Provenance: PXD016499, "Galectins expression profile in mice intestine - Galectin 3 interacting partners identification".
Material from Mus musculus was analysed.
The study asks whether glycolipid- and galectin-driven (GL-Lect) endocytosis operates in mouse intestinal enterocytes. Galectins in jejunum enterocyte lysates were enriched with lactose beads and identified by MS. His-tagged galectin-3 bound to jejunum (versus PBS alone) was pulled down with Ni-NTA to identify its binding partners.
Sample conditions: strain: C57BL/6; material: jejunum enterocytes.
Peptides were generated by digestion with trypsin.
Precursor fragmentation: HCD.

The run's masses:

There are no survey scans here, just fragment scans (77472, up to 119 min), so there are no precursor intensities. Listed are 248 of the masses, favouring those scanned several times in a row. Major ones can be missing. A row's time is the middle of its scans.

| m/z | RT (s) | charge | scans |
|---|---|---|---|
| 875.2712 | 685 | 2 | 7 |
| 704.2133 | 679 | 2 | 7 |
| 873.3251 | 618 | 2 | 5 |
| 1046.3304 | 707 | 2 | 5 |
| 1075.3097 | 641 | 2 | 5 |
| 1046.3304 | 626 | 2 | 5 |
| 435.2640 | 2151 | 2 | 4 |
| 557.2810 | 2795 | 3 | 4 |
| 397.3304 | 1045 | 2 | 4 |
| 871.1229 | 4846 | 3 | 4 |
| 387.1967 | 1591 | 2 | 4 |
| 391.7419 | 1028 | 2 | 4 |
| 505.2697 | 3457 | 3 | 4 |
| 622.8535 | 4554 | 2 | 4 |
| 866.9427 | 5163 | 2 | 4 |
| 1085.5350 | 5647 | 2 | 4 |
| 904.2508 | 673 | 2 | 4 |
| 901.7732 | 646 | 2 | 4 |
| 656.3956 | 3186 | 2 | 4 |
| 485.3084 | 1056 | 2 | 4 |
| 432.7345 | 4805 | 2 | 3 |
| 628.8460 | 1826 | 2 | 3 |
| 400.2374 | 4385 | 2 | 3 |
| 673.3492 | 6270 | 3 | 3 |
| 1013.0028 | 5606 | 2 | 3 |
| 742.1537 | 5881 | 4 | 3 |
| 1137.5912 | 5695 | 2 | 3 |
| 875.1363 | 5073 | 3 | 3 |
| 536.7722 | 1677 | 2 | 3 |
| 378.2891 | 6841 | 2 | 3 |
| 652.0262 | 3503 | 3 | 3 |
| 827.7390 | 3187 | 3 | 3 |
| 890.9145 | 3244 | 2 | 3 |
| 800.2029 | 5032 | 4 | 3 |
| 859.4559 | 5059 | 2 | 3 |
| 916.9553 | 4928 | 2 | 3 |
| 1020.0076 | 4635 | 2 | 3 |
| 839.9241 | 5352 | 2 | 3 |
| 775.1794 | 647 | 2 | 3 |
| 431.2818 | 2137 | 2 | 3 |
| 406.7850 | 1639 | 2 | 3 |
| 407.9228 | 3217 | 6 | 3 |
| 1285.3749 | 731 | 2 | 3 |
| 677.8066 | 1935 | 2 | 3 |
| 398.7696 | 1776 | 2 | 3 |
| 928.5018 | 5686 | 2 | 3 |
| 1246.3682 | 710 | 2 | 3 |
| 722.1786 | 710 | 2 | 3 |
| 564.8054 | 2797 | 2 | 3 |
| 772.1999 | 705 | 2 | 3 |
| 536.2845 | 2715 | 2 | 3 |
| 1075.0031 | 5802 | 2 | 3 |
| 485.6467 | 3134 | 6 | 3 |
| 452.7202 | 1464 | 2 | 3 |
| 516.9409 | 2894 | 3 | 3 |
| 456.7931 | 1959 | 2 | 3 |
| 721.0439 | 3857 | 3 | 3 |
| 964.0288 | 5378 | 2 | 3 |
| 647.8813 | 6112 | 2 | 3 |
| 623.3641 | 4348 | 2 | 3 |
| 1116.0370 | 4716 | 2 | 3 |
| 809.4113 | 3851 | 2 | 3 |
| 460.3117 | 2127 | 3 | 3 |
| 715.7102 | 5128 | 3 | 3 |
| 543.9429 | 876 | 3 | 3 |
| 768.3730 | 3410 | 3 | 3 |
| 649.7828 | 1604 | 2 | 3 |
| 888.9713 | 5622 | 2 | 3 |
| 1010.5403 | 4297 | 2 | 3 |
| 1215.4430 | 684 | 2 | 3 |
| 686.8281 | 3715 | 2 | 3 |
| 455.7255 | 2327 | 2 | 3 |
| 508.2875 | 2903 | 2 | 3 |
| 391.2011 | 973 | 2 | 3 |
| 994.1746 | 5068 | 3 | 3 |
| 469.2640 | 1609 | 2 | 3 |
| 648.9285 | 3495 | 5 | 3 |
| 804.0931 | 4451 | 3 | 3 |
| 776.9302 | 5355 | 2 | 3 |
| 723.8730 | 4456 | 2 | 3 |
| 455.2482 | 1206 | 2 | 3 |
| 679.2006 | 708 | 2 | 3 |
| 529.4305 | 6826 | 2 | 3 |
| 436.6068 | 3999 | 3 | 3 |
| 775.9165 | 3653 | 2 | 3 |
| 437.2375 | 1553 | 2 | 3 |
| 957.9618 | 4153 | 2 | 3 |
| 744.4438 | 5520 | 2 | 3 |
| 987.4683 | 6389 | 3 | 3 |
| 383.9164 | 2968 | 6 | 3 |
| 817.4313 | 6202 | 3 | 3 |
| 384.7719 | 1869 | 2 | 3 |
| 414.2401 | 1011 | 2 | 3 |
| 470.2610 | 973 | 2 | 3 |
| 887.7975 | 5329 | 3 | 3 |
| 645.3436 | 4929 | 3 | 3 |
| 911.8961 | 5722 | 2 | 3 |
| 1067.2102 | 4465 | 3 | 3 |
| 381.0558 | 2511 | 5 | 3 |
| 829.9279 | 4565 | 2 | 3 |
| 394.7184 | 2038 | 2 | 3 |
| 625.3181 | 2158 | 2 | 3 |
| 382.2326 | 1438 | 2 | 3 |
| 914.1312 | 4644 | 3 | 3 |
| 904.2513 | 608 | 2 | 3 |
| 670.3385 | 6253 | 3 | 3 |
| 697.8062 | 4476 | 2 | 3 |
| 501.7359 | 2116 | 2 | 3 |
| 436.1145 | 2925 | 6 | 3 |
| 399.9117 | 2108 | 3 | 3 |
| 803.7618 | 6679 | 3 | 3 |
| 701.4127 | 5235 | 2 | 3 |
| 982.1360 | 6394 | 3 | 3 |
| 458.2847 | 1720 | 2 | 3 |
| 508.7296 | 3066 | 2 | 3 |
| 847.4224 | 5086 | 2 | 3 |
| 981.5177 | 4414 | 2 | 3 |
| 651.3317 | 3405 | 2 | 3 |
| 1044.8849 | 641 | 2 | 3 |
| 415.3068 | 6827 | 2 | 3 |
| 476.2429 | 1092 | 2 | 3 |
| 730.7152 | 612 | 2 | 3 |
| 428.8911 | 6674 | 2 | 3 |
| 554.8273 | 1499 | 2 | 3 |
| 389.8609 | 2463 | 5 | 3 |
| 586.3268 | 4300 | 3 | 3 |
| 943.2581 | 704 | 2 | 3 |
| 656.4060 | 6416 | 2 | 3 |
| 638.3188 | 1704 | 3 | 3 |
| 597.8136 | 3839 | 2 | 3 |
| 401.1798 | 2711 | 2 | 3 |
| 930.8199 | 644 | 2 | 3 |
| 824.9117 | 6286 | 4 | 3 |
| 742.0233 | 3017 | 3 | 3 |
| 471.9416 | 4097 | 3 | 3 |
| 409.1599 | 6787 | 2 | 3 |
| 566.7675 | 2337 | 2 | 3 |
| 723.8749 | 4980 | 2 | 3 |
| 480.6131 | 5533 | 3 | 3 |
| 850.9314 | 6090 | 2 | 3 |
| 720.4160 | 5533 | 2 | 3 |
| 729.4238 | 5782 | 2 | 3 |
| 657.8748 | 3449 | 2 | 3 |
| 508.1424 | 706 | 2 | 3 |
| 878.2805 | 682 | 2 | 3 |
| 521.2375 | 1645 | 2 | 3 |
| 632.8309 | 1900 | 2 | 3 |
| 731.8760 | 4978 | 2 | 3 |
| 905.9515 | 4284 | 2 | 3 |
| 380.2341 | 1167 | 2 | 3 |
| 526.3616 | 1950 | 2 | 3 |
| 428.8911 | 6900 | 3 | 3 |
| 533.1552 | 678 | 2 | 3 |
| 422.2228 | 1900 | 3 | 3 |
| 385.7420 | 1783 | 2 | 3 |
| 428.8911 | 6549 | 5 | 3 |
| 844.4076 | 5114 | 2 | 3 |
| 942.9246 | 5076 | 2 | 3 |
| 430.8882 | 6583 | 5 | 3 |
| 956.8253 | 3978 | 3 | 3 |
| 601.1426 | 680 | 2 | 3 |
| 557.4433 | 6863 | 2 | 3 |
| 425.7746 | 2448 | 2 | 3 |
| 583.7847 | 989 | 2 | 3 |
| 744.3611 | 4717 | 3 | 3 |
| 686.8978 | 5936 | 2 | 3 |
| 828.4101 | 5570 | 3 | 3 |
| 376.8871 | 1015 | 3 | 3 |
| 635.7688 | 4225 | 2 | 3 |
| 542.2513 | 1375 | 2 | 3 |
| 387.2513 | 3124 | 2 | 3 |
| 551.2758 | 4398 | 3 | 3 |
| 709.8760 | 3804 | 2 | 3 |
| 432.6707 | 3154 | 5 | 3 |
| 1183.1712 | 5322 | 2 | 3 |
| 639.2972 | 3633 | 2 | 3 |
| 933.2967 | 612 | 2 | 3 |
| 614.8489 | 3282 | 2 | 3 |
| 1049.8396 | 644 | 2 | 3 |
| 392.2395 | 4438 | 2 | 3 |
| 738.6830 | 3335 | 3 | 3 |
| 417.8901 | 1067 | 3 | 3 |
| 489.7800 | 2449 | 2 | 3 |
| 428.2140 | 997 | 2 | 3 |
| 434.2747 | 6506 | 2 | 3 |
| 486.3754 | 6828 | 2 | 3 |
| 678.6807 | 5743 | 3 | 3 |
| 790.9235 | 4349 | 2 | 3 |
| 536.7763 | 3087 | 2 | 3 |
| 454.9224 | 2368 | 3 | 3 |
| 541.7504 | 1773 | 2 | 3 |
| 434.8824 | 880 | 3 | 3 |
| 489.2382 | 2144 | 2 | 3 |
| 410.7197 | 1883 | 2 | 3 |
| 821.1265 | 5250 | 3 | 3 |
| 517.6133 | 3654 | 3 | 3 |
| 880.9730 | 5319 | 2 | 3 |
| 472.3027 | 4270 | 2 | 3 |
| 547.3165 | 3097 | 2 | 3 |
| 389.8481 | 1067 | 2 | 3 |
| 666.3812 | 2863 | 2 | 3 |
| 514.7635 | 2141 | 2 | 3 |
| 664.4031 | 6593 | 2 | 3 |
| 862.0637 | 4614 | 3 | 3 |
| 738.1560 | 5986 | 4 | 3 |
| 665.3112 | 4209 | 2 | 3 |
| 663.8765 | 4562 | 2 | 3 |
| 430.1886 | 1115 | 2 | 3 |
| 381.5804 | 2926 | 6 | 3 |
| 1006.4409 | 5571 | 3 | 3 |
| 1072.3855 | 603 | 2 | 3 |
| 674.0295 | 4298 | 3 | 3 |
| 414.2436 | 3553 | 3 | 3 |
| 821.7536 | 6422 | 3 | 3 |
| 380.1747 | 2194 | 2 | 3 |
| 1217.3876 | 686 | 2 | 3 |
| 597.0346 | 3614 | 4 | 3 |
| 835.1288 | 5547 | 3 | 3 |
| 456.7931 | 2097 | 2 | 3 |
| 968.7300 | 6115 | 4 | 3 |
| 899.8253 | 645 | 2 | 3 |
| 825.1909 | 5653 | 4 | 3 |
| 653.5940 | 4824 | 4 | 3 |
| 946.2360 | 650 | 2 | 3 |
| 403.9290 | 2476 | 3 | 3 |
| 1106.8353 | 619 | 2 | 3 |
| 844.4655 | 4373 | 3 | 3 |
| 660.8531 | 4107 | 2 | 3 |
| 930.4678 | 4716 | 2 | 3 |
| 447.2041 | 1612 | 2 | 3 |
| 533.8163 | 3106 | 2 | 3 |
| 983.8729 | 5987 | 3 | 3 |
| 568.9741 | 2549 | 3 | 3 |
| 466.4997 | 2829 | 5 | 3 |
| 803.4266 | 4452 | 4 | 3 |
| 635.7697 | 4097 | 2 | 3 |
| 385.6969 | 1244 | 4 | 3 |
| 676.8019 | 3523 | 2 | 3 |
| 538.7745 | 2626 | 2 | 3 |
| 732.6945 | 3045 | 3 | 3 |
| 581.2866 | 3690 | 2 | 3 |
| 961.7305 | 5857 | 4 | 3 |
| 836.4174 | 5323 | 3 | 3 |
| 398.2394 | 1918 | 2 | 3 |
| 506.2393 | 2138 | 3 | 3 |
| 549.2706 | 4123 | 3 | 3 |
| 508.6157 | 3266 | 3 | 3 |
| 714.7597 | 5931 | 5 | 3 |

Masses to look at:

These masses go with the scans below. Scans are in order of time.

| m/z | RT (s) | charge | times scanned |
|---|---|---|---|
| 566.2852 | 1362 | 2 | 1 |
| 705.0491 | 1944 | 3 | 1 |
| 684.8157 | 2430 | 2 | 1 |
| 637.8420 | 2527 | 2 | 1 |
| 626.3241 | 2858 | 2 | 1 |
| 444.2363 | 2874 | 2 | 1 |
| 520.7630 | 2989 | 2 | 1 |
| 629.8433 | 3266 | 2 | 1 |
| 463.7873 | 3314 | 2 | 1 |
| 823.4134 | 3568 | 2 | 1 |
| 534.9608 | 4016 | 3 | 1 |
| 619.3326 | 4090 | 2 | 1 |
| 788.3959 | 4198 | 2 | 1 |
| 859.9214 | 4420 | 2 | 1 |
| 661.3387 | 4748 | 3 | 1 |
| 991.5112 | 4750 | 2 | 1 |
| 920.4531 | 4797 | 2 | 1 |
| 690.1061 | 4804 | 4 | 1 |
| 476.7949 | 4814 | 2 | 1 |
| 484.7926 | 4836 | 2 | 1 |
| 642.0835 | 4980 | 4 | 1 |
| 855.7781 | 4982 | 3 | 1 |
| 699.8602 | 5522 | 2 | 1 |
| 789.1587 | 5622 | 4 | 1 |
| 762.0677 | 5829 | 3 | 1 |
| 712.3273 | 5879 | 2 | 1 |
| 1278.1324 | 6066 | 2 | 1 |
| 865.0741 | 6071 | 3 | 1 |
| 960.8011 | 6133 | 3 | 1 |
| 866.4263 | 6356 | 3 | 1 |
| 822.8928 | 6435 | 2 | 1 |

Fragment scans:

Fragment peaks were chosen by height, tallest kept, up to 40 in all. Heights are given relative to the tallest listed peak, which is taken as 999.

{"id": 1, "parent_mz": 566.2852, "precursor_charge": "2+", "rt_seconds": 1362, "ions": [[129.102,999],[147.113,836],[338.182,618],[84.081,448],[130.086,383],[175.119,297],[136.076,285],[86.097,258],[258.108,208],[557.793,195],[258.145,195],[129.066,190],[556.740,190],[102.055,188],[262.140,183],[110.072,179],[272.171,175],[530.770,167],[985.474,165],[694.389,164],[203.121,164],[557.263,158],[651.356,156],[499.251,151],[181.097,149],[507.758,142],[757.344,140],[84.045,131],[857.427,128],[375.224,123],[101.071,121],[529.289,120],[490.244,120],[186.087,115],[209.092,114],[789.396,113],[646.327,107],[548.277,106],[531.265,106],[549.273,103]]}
Call: AGEVERDLDK
Match confidence: confident
Lower-ranked matches: none found
Interpreted peaks: imm. E-18 at 84.045, imm. K-17 at 84.081, imm. L/I at 86.097, a2 at 101.071, imm. E at 102.055, b2 at 129.066, y1-18 at 129.102, y1-17 at 130.086, y1 at 147.113, b3 at 258.108, y2 at 262.140, y3 at 375.224, y4 at 490.244, y9^2+ at 530.770, b7 at 757.344, y7-17 at 857.427, b9 at 985.474

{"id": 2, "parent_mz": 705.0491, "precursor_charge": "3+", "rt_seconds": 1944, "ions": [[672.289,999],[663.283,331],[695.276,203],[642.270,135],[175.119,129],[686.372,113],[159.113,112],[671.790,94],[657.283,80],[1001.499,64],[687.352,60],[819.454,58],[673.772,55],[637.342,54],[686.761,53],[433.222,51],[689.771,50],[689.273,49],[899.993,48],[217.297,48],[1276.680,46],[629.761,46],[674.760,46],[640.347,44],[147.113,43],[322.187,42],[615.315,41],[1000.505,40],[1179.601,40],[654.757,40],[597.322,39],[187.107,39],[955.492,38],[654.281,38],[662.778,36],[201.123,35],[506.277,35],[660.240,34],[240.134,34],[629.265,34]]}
Call: SVQASVKHPYEVAIKEEAK
Match confidence: fairly confident
Lower-ranked matches: none found
Interpreted peaks: y1 at 147.113, a2 at 159.113, b2 at 187.107, y2-17 at 201.123, b15^2+ at 819.454, y16^2+ at 899.993, y11 at 1276.680

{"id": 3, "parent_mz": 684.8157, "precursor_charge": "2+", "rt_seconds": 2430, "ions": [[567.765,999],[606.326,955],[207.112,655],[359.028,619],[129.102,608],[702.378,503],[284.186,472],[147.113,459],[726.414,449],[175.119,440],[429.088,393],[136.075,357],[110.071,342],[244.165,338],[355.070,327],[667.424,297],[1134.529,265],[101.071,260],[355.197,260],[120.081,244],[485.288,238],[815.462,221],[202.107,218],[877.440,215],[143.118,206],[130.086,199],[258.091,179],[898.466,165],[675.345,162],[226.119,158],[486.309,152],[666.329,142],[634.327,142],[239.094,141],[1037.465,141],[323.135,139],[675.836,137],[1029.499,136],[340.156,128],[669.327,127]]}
Call: SFPC(cam)FDEPNKK
Match confidence: confident
Lower-ranked matches: none found
Interpreted peaks: imm. F at 120.081, y1-18 at 129.102, y1-17 at 130.086, y1 at 147.113, a2 at 207.112, y4 at 486.309, y9^2+ at 567.765, y7 at 877.440, y8 at 1037.465, y9 at 1134.529

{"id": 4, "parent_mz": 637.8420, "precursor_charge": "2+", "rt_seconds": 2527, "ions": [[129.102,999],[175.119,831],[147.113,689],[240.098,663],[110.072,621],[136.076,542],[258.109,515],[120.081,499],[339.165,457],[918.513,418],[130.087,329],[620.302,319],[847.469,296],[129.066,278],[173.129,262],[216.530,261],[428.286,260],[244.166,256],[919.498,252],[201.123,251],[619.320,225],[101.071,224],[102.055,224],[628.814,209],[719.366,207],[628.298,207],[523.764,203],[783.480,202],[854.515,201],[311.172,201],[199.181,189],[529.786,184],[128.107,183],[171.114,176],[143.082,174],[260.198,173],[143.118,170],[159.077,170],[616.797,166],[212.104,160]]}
Call: EQVAAM(ox)QAGLLK
Match confidence: fairly confident
Lower-ranked matches: none found
Interpreted peaks: imm. Q at 101.071, a1 at 102.055, y1-18 at 129.102, y1-17 at 130.087, y1 at 147.113, b2-18 at 240.098, b2 at 258.109, y2 at 260.198, b3-18 at 339.165, y8 at 847.469, y9-64 at 854.515, y9 at 918.513

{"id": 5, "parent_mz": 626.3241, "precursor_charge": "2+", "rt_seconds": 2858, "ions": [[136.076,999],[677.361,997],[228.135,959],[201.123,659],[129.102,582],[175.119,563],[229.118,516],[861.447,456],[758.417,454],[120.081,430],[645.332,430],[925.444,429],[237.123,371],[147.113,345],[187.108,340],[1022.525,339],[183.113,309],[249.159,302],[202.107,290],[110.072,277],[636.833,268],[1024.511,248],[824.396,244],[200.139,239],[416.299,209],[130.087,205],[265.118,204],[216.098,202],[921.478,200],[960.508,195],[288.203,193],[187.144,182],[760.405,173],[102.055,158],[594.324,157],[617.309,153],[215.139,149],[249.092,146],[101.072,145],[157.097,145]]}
Call: AGVVTM(ox)PEYLR
Match confidence: confident
Lower-ranked matches: none found
Interpreted peaks: a2 at 101.072, imm. E at 102.055, imm. Y at 136.076, y1 at 175.119, a3 at 200.139, b3 at 228.135, y2 at 288.203, parent-64^2+ at 594.324, y5 at 677.361, y6 at 824.396, y7-64 at 861.447, y7 at 925.444, y8-64 at 960.508, y8 at 1024.511

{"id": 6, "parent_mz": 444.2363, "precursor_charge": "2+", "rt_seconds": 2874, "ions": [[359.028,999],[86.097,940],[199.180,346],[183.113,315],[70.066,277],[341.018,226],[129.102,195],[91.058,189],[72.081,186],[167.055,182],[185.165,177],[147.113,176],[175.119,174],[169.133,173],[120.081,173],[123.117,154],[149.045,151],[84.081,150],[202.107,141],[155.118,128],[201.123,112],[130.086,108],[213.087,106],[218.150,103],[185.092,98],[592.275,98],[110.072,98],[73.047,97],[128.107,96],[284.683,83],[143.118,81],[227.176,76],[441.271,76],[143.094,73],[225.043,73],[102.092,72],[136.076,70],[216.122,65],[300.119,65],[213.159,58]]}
Call: (+26)-VGLGGMEAK
Match confidence: fairly confident
Lower-ranked matches: none found
Interpreted peaks: imm. V at 72.081, imm. K-17 at 84.081, imm. L/I at 86.097, y1-18 at 129.102, y1-17 at 130.086, y1 at 147.113, a2 at 155.118, b2 at 183.113, y2-17 at 201.123, y2 at 218.150, y6 at 592.275

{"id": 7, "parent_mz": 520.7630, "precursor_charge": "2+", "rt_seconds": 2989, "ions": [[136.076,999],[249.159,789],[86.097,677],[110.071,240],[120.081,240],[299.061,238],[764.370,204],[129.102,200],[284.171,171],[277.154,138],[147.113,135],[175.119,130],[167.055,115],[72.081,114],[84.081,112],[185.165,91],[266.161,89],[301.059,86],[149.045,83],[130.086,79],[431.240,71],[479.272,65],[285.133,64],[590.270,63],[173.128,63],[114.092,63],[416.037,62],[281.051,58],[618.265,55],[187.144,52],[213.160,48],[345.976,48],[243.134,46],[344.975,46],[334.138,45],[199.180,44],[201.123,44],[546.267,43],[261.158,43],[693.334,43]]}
Call: YIAFDFHK
Match confidence: confident
Lower-ranked matches: none found
Interpreted peaks: imm. K-17 at 84.081, imm. L/I at 86.097, imm. H at 110.071, imm. F at 120.081, y1-18 at 129.102, y1-17 at 130.086, imm. Y at 136.076, y1 at 147.113, a2 at 249.159, y2-18 at 266.161, b2 at 277.154, y2 at 284.171, internal FH at 285.133, internal AFD at 334.138, y3 at 431.240, y4 at 546.267, y5 at 693.334, y6 at 764.370

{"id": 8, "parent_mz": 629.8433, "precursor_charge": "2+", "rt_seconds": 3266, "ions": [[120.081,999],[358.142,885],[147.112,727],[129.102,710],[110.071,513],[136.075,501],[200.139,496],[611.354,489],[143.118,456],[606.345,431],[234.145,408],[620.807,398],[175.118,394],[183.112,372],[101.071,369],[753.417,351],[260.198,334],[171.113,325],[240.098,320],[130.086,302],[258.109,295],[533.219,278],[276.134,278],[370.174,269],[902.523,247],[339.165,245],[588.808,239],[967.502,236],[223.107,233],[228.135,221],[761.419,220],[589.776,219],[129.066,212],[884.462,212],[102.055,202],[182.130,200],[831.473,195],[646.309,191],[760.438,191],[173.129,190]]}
Compared with scan 4, the neutral mass is about 16.00 Da lighter. The peaks in common include that scan's b2, y1 and y2. Shifted by that mass: scan 4's y8 to 831.473, y9 to 902.523.
Call: EQVAAMQAGLLK
Match confidence: confident
Lower-ranked matches: none found
Interpreted peaks: imm. Q at 101.071, a1 at 102.055, y1-18 at 129.102, y1-17 at 130.086, y1 at 147.112, b2-18 at 240.098, b2 at 258.109, y2 at 260.198, b3-18 at 339.165, y7 at 760.438, y8 at 831.473, y9 at 902.523

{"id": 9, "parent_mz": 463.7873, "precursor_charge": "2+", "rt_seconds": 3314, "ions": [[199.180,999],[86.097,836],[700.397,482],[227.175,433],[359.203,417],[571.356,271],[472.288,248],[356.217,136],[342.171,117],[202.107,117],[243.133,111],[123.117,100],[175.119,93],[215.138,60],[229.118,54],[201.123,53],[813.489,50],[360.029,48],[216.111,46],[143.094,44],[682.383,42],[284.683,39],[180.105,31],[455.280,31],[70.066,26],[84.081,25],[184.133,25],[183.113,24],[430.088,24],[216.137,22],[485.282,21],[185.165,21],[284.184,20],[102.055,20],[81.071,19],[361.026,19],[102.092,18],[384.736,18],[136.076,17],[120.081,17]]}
Call: LLEVIPSR
Match confidence: confident
Lower-ranked matches: none found
Interpreted peaks: imm. P at 70.066, imm. L/I at 86.097, imm. E at 102.055, y1 at 175.119, a2 at 199.180, internal EV-28 at 201.123, internal LE-28 at 215.138, b2 at 227.175, internal EV at 229.118, internal LE at 243.133, b3 at 356.217, y3 at 359.203, y4 at 472.288, y5 at 571.356, y6-18 at 682.383, y6 at 700.397, y7 at 813.489

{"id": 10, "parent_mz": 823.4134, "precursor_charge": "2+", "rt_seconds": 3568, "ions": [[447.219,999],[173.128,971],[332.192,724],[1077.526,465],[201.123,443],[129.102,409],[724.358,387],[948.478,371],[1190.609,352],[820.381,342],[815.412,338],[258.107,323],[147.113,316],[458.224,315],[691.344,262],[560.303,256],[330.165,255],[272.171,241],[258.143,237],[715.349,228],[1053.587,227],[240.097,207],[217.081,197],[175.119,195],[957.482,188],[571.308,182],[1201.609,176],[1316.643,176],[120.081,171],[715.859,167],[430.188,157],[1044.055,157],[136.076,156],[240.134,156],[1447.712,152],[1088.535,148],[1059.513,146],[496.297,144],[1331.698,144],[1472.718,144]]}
Call: TDVNYTQ(deam)LVDLHAR
Match confidence: doubtful
Lower-ranked matches: TDVN(deam)YTQLVDLHAR (doubtful)
The peaks do not settle the modification site.
Interpreted peaks (first sequence): imm. Y at 136.076, y1 at 175.119, b2 at 217.081, b4 at 430.188, y4 at 496.297

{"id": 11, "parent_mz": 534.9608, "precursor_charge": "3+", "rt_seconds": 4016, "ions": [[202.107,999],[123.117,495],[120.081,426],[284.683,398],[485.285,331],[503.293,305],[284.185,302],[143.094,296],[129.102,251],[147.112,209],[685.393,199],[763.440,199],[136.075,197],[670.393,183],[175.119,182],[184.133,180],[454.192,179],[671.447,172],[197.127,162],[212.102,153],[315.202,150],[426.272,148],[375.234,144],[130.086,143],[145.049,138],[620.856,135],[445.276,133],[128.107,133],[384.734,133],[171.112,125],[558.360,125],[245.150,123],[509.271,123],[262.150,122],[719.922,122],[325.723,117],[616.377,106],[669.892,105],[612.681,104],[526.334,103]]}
Call: NKPADC(cam)FVLILQGK
Match confidence: fairly confident
Lower-ranked matches: none found
Interpreted peaks: imm. F at 120.081, y1-18 at 129.102, y1-17 at 130.086, y1 at 147.112, y4 at 445.276, y5 at 558.360, y6 at 671.447

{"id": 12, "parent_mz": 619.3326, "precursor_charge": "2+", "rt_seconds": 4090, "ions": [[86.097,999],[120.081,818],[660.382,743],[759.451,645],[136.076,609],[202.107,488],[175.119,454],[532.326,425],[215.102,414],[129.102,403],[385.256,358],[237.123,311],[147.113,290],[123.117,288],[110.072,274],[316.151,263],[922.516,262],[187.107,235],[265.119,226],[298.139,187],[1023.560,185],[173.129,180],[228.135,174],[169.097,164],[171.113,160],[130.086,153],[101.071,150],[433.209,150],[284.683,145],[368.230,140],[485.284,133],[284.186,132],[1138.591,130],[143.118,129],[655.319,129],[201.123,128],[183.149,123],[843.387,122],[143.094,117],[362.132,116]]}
Call: VDTYVQFPLR
Match confidence: confident
Lower-ranked matches: none found
Interpreted peaks: imm. L/I at 86.097, imm. Q at 101.071, imm. F at 120.081, imm. Y at 136.076, y1 at 175.119, a2 at 187.107, b2 at 215.102, internal VQ at 228.135, internal TY-28 at 237.123, internal TY at 265.119, b3-18 at 298.139, b3 at 316.151, y3-17 at 368.230, y3 at 385.256, y4 at 532.326, y5 at 660.382, y6 at 759.451, y7 at 922.516, y8 at 1023.560, y9 at 1138.591

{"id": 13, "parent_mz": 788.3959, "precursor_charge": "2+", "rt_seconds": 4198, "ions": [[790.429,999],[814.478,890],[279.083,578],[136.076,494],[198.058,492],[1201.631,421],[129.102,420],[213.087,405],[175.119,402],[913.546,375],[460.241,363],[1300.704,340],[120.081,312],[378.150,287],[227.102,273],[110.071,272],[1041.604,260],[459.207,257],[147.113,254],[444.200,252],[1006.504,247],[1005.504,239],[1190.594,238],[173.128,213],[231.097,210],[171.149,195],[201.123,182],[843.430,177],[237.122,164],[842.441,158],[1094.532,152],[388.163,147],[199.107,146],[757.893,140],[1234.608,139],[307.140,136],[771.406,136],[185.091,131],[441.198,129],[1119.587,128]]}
Call: (ac)-TSLDLYANVIHC(cam)K
Match confidence: doubtful
Lower-ranked matches: none found
Interpreted peaks: imm. H at 110.071, y1-18 at 129.102, imm. Y at 136.076, y1 at 147.113, b2-18 at 213.087, b2 at 231.097, y2 at 307.140, b4-18 at 441.198, y3 at 444.200, b4 at 459.207

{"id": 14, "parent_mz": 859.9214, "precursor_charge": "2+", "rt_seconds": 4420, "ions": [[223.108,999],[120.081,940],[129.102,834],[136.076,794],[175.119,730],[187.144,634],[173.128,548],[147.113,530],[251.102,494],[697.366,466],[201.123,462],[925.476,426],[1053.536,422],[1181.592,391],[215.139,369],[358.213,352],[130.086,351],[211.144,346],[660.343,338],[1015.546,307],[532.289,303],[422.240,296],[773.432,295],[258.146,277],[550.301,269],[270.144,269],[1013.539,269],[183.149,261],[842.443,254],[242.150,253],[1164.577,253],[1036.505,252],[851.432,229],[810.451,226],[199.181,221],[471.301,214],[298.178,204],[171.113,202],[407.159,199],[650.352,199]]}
Call: SYSSLQQDIFQFQK
Match confidence: confident
Lower-ranked matches: none found
Interpreted peaks: imm. F at 120.081, y1-18 at 129.102, y1-17 at 130.086, imm. Y at 136.076, y1 at 147.113, internal SL-28 at 173.128, internal SL at 201.123, a2 at 223.108, internal LQ at 242.150, b2 at 251.102, y2-17 at 258.146, b4-18 at 407.159, y3 at 422.240, y4-18 at 532.289, y4 at 550.301, y5 at 697.366, y6 at 810.451, y7 at 925.476, y8-17 at 1036.505, y8 at 1053.536, y9-17 at 1164.577, y9 at 1181.592

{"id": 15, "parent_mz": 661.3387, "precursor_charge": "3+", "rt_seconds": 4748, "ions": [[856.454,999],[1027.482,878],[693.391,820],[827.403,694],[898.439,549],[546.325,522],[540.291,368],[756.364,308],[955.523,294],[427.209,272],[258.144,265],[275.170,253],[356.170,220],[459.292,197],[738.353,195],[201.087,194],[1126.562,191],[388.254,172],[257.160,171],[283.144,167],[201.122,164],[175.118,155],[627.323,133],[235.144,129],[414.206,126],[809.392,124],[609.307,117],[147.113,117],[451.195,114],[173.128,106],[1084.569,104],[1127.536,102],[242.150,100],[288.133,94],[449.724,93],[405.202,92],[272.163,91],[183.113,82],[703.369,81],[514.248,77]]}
Call: AFHALSEAAEVYFSAIQK
Match confidence: confident
Lower-ranked matches: none found
Interpreted peaks: y1 at 147.113, internal LS-28 at 173.128, internal LS-18 at 183.113, internal EA at 201.087, internal LS at 201.122, internal IQ at 242.150, y2-18 at 257.160, y2-17 at 258.144, y2 at 275.170, b3 at 356.170, y3 at 388.254, b8-18^2+ at 405.202, b8^2+ at 414.206, b4 at 427.209, b9^2+ at 449.724, y4 at 459.292, b10^2+ at 514.248, b5 at 540.291, y5 at 546.325, b6-18 at 609.307, b6 at 627.323, y6 at 693.391, b7-18 at 738.353, b7 at 756.364, b8-18 at 809.392, b8 at 827.403, y7 at 856.454, b9 at 898.439, y8 at 955.523, b10 at 1027.482, y9 at 1084.569, b11 at 1126.562

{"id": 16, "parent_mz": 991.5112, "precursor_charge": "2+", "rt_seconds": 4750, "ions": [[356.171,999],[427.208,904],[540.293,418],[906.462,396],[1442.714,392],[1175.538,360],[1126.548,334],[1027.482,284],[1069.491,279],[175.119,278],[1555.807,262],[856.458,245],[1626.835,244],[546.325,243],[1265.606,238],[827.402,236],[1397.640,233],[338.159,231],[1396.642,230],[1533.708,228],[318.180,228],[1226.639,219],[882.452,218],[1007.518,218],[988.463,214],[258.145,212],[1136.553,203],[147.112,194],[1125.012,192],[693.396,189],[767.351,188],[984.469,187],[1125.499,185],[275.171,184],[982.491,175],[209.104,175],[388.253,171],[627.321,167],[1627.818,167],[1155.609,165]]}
Same neutral mass as scan 15, in a different charge state and at about the same time. The peaks in common include scan 15's b10, b11, y1, y2, y3, y5, y6 and y7.
Call: AFHALSEAAEVYFSAIQK
Match confidence: fairly confident
Lower-ranked matches: none found
Interpreted peaks: y1 at 147.112, internal HA at 209.104, y2-17 at 258.145, y2 at 275.171, b3-18 at 338.159, b3 at 356.171, y3 at 388.253, b4 at 427.208, b5 at 540.293, y5 at 546.325, b6 at 627.321, y6 at 693.396, b8 at 827.402, y7 at 856.458, y16^2+ at 882.452, parent-18^2+ at 982.491, b10 at 1027.482, b11 at 1126.548, y10 at 1155.609, y11 at 1226.639, y13 at 1442.714, y14 at 1555.807, y15 at 1626.835
Probably co-isolated: IGFFNQQYAEQLHMEETPTEYLQR (3+), giving y1 at 175.119, b3 at 318.180, y7 at 906.462, y8 at 1007.518, y9 at 1136.553, y10 at 1265.606, y11 at 1396.642, y12 at 1533.708

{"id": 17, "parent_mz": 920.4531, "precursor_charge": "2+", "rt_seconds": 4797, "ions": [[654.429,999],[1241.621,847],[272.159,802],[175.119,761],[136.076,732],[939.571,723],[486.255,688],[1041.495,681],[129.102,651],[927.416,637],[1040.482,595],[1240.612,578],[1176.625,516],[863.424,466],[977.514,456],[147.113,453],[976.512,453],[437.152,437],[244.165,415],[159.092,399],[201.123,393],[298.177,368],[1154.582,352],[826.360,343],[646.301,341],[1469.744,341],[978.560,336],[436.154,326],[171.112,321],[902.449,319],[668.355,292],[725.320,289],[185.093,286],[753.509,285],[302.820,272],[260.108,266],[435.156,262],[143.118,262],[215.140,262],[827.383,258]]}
Call: VC(cam)VEDC(cam)VVLVDYTIR
Match confidence: tentative
Lower-ranked matches: none found
Interpreted peaks: imm. Y at 136.076, y1 at 175.119, b2 at 260.108, y8 at 978.560

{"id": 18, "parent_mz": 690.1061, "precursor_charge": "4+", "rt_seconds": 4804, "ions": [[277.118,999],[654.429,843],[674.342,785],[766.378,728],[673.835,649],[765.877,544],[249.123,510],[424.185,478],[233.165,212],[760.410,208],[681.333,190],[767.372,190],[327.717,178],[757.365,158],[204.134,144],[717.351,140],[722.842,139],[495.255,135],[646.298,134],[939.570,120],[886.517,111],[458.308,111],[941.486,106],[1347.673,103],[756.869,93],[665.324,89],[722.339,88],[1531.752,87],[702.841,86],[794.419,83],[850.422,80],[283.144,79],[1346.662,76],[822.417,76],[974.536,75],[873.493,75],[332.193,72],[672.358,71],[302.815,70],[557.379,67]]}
Call: FYQDLKDRDVTFSPATIEEELIK
Match confidence: tentative
Lower-ranked matches: none found
Interpreted peaks: a2 at 283.144, y6 at 760.410, y7 at 873.493, y8 at 974.536
Probably co-isolated: FEFIPSPGNHFIWYQGK (3+), giving y2 at 204.134, b2 at 277.118, y3 at 332.193, b3 at 424.185, y4 at 495.255, y5 at 681.333, y6 at 794.419, y7 at 941.486, y11 at 1346.662

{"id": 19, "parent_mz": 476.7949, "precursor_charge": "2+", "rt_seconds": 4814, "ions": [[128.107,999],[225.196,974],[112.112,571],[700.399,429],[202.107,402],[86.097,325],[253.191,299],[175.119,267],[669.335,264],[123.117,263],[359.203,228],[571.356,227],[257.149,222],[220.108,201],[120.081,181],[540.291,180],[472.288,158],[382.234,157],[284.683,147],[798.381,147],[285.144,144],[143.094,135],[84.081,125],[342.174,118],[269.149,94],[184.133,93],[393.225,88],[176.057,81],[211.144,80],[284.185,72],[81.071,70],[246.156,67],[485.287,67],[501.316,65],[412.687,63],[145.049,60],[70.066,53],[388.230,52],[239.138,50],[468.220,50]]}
Relative to scan 9, the neutral mass is about 26.02 Da heavier. Recurring here: that scan's y1, y3, y4, y5 and y6. Shifted by that mass: that scan's b2 to 253.191, b3 to 382.234.
Call: (+26)-LLEVIPSR
Match confidence: fairly confident
Lower-ranked matches: none found
Interpreted peaks: imm. P at 70.066, imm. L/I at 86.097, a1 at 112.112, y1 at 175.119, internal IP at 211.144, a2 at 225.196, b2 at 253.191, y3-17 at 342.174, y3 at 359.203, b3 at 382.234, y4 at 472.288, y5 at 571.356, y6 at 700.399

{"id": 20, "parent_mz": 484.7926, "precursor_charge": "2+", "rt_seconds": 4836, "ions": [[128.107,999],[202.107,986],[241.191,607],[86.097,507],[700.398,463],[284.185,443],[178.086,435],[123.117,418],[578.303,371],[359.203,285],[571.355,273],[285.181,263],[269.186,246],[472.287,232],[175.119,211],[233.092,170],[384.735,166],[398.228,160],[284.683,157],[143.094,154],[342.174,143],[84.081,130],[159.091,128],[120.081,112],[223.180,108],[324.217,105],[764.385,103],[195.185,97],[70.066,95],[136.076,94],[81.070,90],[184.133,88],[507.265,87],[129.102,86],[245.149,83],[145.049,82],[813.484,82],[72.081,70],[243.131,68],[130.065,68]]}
Against scan 9, the neutral mass is about 42.01 Da heavier. The peaks in common include scan 9's y1, y3, y4, y5, y6 and y7. Moved by the same mass: scan 9's b2 to 269.186, b3 to 398.228.
Call: (ac)-LLEVIPSR
Match confidence: fairly confident
Lower-ranked matches: none found
Interpreted peaks: imm. P at 70.066, imm. V at 72.081, imm. L/I at 86.097, a1 at 128.107, y1 at 175.119, a2 at 241.191, internal LE at 243.131, b2 at 269.186, y3-17 at 342.174, y3 at 359.203, b3 at 398.228, y4 at 472.287, y5 at 571.355, y6 at 700.398, y7 at 813.484

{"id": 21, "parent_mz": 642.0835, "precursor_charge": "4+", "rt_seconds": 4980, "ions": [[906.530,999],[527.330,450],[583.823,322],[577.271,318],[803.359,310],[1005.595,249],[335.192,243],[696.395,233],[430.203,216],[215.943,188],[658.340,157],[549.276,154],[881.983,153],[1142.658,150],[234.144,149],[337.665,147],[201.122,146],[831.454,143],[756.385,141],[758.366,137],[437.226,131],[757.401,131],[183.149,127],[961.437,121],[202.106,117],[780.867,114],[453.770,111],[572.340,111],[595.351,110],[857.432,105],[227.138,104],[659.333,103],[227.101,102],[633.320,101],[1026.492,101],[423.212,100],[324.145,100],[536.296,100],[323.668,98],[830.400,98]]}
Call: GSERFPETGYLWHVPLTFITSK
Match confidence: confident
Lower-ranked matches: none found
Interpreted peaks: internal PE at 227.101, y2 at 234.144, internal WH at 324.145, y3 at 335.192, b6^2+ at 337.665, internal WHV at 423.212, b4 at 430.203, internal LWH at 437.226, y8^2+ at 453.770, internal LWHV at 536.296, a5 at 549.276, internal PLTFI at 572.340, b5 at 577.271, y5 at 595.351, y6 at 696.395, b13^2+ at 780.867, b7 at 803.359, b14^2+ at 830.400, y14^2+ at 831.454, y15^2+ at 881.983, y8 at 906.530, b9 at 961.437, y9 at 1005.595, y10 at 1142.658

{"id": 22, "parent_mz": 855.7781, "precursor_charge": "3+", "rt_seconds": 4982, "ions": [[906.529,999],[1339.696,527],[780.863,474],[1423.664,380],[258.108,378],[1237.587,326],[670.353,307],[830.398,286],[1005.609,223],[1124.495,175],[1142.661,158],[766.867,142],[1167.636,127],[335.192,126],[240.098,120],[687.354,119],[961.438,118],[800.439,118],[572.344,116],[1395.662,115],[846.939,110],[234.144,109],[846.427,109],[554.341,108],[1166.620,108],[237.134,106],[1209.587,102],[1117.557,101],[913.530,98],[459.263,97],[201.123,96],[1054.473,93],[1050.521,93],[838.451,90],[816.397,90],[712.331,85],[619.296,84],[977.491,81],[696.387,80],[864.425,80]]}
The same neutral mass as scan 21, in a different charge state and at about the same time. Recurring here: scan 21's b13^2+, b14^2+, y2, y3, y6, y8, y9 and y10.
Call: GSERFPETGYLWHVPLTFITSK
Match confidence: fairly confident
Lower-ranked matches: none found
Interpreted peaks: y2 at 234.144, internal HV at 237.134, y3 at 335.192, internal PLTF at 459.263, internal PLTFI at 572.344, b11^2+ at 619.296, y6 at 696.387, b12^2+ at 712.331, b13^2+ at 780.863, b14^2+ at 830.398, y8 at 906.529, b9 at 961.438, y9 at 1005.609, b18-18^2+ at 1050.521, b10 at 1124.495, y10 at 1142.661, a11 at 1209.587, b11 at 1237.587, a12 at 1395.662, b12 at 1423.664

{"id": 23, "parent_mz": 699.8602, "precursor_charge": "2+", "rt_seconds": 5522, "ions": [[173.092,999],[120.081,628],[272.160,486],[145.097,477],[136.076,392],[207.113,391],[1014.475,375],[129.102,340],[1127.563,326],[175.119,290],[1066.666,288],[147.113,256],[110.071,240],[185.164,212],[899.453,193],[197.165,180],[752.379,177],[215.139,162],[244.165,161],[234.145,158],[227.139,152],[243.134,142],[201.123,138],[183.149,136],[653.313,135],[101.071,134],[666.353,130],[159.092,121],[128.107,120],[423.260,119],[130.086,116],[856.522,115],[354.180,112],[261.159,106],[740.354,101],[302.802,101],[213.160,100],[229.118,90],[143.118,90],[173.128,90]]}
Call: TAVLDFVDDYLK
Match confidence: confident
Lower-ranked matches: none found
Interpreted peaks: imm. F at 120.081, y1-18 at 129.102, y1-17 at 130.086, imm. Y at 136.076, a2 at 145.097, y1 at 147.113, b2 at 173.092, internal VL-28 at 185.164, internal LD-28 at 201.123, internal VL at 213.160, internal LD at 229.118, a3 at 244.165, b3 at 272.160, y3 at 423.260, y5 at 653.313, y6 at 752.379, y7 at 899.453, y8 at 1014.475, y9 at 1127.563

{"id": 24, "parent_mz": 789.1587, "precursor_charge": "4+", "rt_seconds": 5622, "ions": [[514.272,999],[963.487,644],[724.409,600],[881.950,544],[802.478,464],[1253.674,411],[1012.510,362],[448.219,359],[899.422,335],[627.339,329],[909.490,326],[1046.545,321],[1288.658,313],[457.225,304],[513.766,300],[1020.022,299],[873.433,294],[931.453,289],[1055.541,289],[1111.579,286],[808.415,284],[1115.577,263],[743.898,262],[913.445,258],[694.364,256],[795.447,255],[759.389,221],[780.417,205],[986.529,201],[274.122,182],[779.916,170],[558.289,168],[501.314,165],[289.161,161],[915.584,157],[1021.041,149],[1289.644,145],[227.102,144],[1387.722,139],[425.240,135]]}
Call: IC(cam)GLSPTTTLAIYFEVVNQHNAPIPQGGR
Match confidence: confident
Lower-ranked matches: none found
Interpreted peaks: b2 at 274.122, y3 at 289.161, y5 at 514.272, y13^2+ at 694.364, y7 at 724.409, y14^2+ at 743.898, y8 at 795.447, y15^2+ at 808.415, y16-17^2+ at 873.433, y16^2+ at 881.950, y9 at 909.490, b9-18 at 913.445, b9 at 931.453, y17^2+ at 963.487, y18^2+ at 1020.022, y10 at 1046.545, y19^2+ at 1055.541, b11 at 1115.577, y12 at 1288.658, y13 at 1387.722
Probably co-isolated: IDHLSFGELVPGIINPLDGTEK (3+), giving y7 at 759.389, b8 at 899.422, b9 at 1012.510, b10 at 1111.579, y12 at 1253.674

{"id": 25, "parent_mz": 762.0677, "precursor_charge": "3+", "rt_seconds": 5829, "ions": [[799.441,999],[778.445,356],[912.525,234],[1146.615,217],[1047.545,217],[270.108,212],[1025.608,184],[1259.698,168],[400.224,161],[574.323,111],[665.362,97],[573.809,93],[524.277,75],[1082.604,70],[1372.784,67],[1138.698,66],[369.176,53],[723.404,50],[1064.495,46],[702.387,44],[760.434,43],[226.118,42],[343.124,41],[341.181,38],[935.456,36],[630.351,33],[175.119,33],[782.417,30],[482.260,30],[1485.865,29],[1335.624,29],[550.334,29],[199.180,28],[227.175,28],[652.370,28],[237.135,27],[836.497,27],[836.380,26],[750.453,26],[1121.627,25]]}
Call: (ac)-HTLGQQEVEVDGLIAYIAGTK
Match confidence: tentative
Lower-ranked matches: none found
Interpreted peaks: b4^2+ at 226.118, y6 at 652.370, y7 at 723.404, b7 at 836.380, y8 at 836.497, b8 at 935.456, b9 at 1064.495, y11 at 1121.627, b12 at 1335.624

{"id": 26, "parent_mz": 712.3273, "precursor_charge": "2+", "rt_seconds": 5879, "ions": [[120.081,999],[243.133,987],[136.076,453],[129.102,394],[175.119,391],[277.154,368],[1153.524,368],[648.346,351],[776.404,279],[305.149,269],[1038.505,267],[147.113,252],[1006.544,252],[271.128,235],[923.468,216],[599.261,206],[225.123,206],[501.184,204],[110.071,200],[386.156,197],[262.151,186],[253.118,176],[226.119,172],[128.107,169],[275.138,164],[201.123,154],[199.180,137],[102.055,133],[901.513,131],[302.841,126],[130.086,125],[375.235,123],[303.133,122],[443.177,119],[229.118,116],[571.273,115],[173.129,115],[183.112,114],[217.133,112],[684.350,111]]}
Call: (ac)-DLDDFQSWLSR
Match confidence: leaning
Lower-ranked matches: none found
Interpreted peaks: imm. F at 120.081, internal LS-28 at 173.129, y1 at 175.119, internal LS-18 at 183.112, internal LS at 201.123, internal LD at 229.118, a2 at 243.133, b2-18 at 253.118, y2 at 262.151, b2 at 271.128, y3 at 375.235, b3 at 386.156, b4 at 501.184, y5 at 648.346, y6 at 776.404, y7 at 923.468, y8 at 1038.505, y9 at 1153.524

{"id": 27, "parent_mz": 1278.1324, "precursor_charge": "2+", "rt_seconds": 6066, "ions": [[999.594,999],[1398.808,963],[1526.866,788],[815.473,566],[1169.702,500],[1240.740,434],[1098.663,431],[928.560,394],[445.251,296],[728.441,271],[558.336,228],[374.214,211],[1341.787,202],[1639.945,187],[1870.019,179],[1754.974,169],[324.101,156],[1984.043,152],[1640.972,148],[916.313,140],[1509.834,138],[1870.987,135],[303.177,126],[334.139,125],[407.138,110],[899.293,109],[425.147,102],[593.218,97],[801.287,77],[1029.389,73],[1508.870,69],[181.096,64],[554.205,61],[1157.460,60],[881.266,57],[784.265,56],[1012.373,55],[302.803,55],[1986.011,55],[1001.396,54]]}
Call: YC(cam)TFNDDIQGTAAVALSGLLAAQR
Match confidence: confident
Lower-ranked matches: none found
Interpreted peaks: y2 at 303.177, b2 at 324.101, y3 at 374.214, b3-18 at 407.138, b3 at 425.147, y4 at 445.251, b4-18 at 554.205, y5 at 558.336, y7 at 728.441, b6-17 at 784.265, b6 at 801.287, y8 at 815.473, b7-17 at 899.293, b7 at 916.313, y9 at 928.560, y10 at 999.594, a8 at 1001.396, b8-17 at 1012.373, b8 at 1029.389, y11 at 1098.663, b9 at 1157.460, y12 at 1169.702, y13 at 1240.740, y14 at 1341.787, y15 at 1398.808, y16-17 at 1509.834, y16 at 1526.866, y17 at 1639.945, y18 at 1754.974, y20 at 1984.043

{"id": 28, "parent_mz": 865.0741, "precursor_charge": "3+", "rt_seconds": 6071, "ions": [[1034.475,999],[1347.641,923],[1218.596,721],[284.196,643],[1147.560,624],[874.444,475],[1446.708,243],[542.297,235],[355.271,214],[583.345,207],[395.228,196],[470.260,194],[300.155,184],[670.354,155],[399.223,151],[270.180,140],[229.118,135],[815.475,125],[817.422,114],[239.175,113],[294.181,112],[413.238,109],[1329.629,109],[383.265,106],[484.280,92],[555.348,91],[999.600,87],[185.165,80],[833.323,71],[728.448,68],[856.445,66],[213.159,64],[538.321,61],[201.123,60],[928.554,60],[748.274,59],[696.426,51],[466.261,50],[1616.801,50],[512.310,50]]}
Call: YC(cam)TFNDDIQGTAAVALSGLLAAQR plus a calcium ion in place of two protons (+37.947 Da), site not determined
Match confidence: tentative
Lower-ranked matches: none found
Interpreted peaks: y7 at 728.448, y8 at 815.475, y9 at 928.554, y10 at 999.600

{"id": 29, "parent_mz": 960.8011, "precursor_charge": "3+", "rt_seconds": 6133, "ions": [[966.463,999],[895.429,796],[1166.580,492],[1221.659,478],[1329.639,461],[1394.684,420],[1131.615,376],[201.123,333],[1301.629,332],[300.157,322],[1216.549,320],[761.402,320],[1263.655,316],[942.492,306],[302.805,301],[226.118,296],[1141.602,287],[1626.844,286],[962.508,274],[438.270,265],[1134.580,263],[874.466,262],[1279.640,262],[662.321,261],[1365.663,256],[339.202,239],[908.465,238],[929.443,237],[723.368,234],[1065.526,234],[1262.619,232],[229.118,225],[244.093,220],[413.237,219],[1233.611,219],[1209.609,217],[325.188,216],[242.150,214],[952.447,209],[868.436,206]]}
Call: LQGTHYSVQSDIWSM(ox)GLSLVEMAVGR
Match confidence: fairly confident
Lower-ranked matches: none found
Interpreted peaks: b2 at 242.150, y6 at 662.321, y7 at 761.402, b8-18 at 868.436, y8 at 874.466, y11 at 1131.615, b11 at 1216.549, b12 at 1329.639, y13 at 1365.663

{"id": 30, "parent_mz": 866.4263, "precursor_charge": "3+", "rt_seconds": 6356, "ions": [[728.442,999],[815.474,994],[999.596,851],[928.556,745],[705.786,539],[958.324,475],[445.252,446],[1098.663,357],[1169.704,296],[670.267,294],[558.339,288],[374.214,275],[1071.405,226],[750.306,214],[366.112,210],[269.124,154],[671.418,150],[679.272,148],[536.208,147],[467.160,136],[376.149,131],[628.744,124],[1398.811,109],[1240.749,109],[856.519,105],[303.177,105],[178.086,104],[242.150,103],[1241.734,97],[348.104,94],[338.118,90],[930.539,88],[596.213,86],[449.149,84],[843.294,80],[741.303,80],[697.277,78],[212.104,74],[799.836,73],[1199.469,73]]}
Compared with scan 27, this peptide measures about 42.01 Da heavier. Shared peaks include that scan's y7, y8, y9, y10, y11, y12, y13 and y15. Moved by the same mass: that scan's b2 to 366.112, b3 to 467.160, b6 to 843.294, b7 to 958.324, b8 to 1071.405.
Call: (ac)-YC(cam)TFNDDIQGTAAVALSGLLAAQR
Match confidence: fairly confident
Lower-ranked matches: none found
Interpreted peaks: a1 at 178.086, internal IQ at 242.150, y2 at 303.177, a2 at 338.118, b2-18 at 348.104, b2 at 366.112, y3 at 374.214, y4 at 445.252, b3-18 at 449.149, b3 at 467.160, y5 at 558.339, b4-18 at 596.213, y6 at 671.418, y7 at 728.442, y8 at 815.474, b6 at 843.294, y9 at 928.556, b7 at 958.324, y10 at 999.596, b8 at 1071.405, y11 at 1098.663, y12 at 1169.704, b9 at 1199.469, y13 at 1240.749, y15 at 1398.811

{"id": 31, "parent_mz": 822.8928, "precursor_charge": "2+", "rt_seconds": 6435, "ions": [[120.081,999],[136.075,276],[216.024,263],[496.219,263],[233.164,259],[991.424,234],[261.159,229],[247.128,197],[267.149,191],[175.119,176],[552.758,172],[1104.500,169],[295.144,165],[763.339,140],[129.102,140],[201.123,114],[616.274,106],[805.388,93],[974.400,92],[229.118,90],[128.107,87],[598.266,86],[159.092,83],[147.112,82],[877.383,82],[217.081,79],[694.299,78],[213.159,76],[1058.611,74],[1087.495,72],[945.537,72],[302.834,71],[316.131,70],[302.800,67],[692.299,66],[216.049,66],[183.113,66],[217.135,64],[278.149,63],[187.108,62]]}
Call: (ac)-LC(cam)ATQFNNIFFLD
Match confidence: leaning
Lower-ranked matches: none found
Interpreted peaks: imm. F at 120.081, a1 at 128.107, y2-18 at 229.118, internal IF-28 at 233.164, y2 at 247.128, internal IF at 261.159, internal FF-28 at 267.149, internal FF at 295.144, b2 at 316.131, b5-18 at 598.266, b5 at 616.274, b6 at 763.339, b7 at 877.383, b8-17 at 974.400, b8 at 991.424, b9 at 1104.500

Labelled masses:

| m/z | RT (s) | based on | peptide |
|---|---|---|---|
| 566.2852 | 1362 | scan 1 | AGEVERDLDK |
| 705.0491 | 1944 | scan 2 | SVQASVKHPYEVAIKEEAK |
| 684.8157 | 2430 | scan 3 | SFPC(cam)FDEPNKK |
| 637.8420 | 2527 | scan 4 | EQVAAM(ox)QAGLLK |
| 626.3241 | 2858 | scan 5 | AGVVTM(ox)PEYLR |
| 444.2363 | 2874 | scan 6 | (+26)-VGLGGMEAK |
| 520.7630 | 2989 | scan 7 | YIAFDFHK |
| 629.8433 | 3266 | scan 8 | EQVAAMQAGLLK |
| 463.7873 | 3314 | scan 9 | LLEVIPSR |
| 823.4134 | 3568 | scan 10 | TDVNYTQ(deam)LVDLHAR (only a guess) |
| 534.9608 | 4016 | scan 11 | NKPADC(cam)FVLILQGK |
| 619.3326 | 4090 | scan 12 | VDTYVQFPLR |
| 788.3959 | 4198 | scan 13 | (ac)-TSLDLYANVIHC(cam)K (only a guess) |
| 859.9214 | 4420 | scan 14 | SYSSLQQDIFQFQK |
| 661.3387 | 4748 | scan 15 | AFHALSEAAEVYFSAIQK |
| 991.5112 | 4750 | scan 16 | AFHALSEAAEVYFSAIQK |
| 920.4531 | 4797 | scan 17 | VC(cam)VEDC(cam)VVLVDYTIR (uncertain) |
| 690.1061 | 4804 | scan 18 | FYQDLKDRDVTFSPATIEEELIK (uncertain) |
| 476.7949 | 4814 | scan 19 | (+26)-LLEVIPSR |
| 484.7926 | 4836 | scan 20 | (ac)-LLEVIPSR |
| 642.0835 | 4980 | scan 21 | GSERFPETGYLWHVPLTFITSK |
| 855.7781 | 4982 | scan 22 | GSERFPETGYLWHVPLTFITSK |
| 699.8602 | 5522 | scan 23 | TAVLDFVDDYLK |
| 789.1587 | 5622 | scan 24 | IC(cam)GLSPTTTLAIYFEVVNQHNAPIPQGGR |
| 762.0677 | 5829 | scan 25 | (ac)-HTLGQQEVEVDGLIAYIAGTK (only a guess) |
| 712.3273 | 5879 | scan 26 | (ac)-DLDDFQSWLSR (uncertain) |
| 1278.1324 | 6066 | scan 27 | YC(cam)TFNDDIQGTAAVALSGLLAAQR |
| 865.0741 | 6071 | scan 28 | YC(cam)TFNDDIQGTAAVALSGLLAAQR with a calcium ion in place of two protons (+37.947 Da); the site is not settled (only a guess) |
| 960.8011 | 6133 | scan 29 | LQGTHYSVQSDIWSM(ox)GLSLVEMAVGR |
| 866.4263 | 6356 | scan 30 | (ac)-YC(cam)TFNDDIQGTAAVALSGLLAAQR |
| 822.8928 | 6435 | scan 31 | (ac)-LC(cam)ATQFNNIFFLD (uncertain) |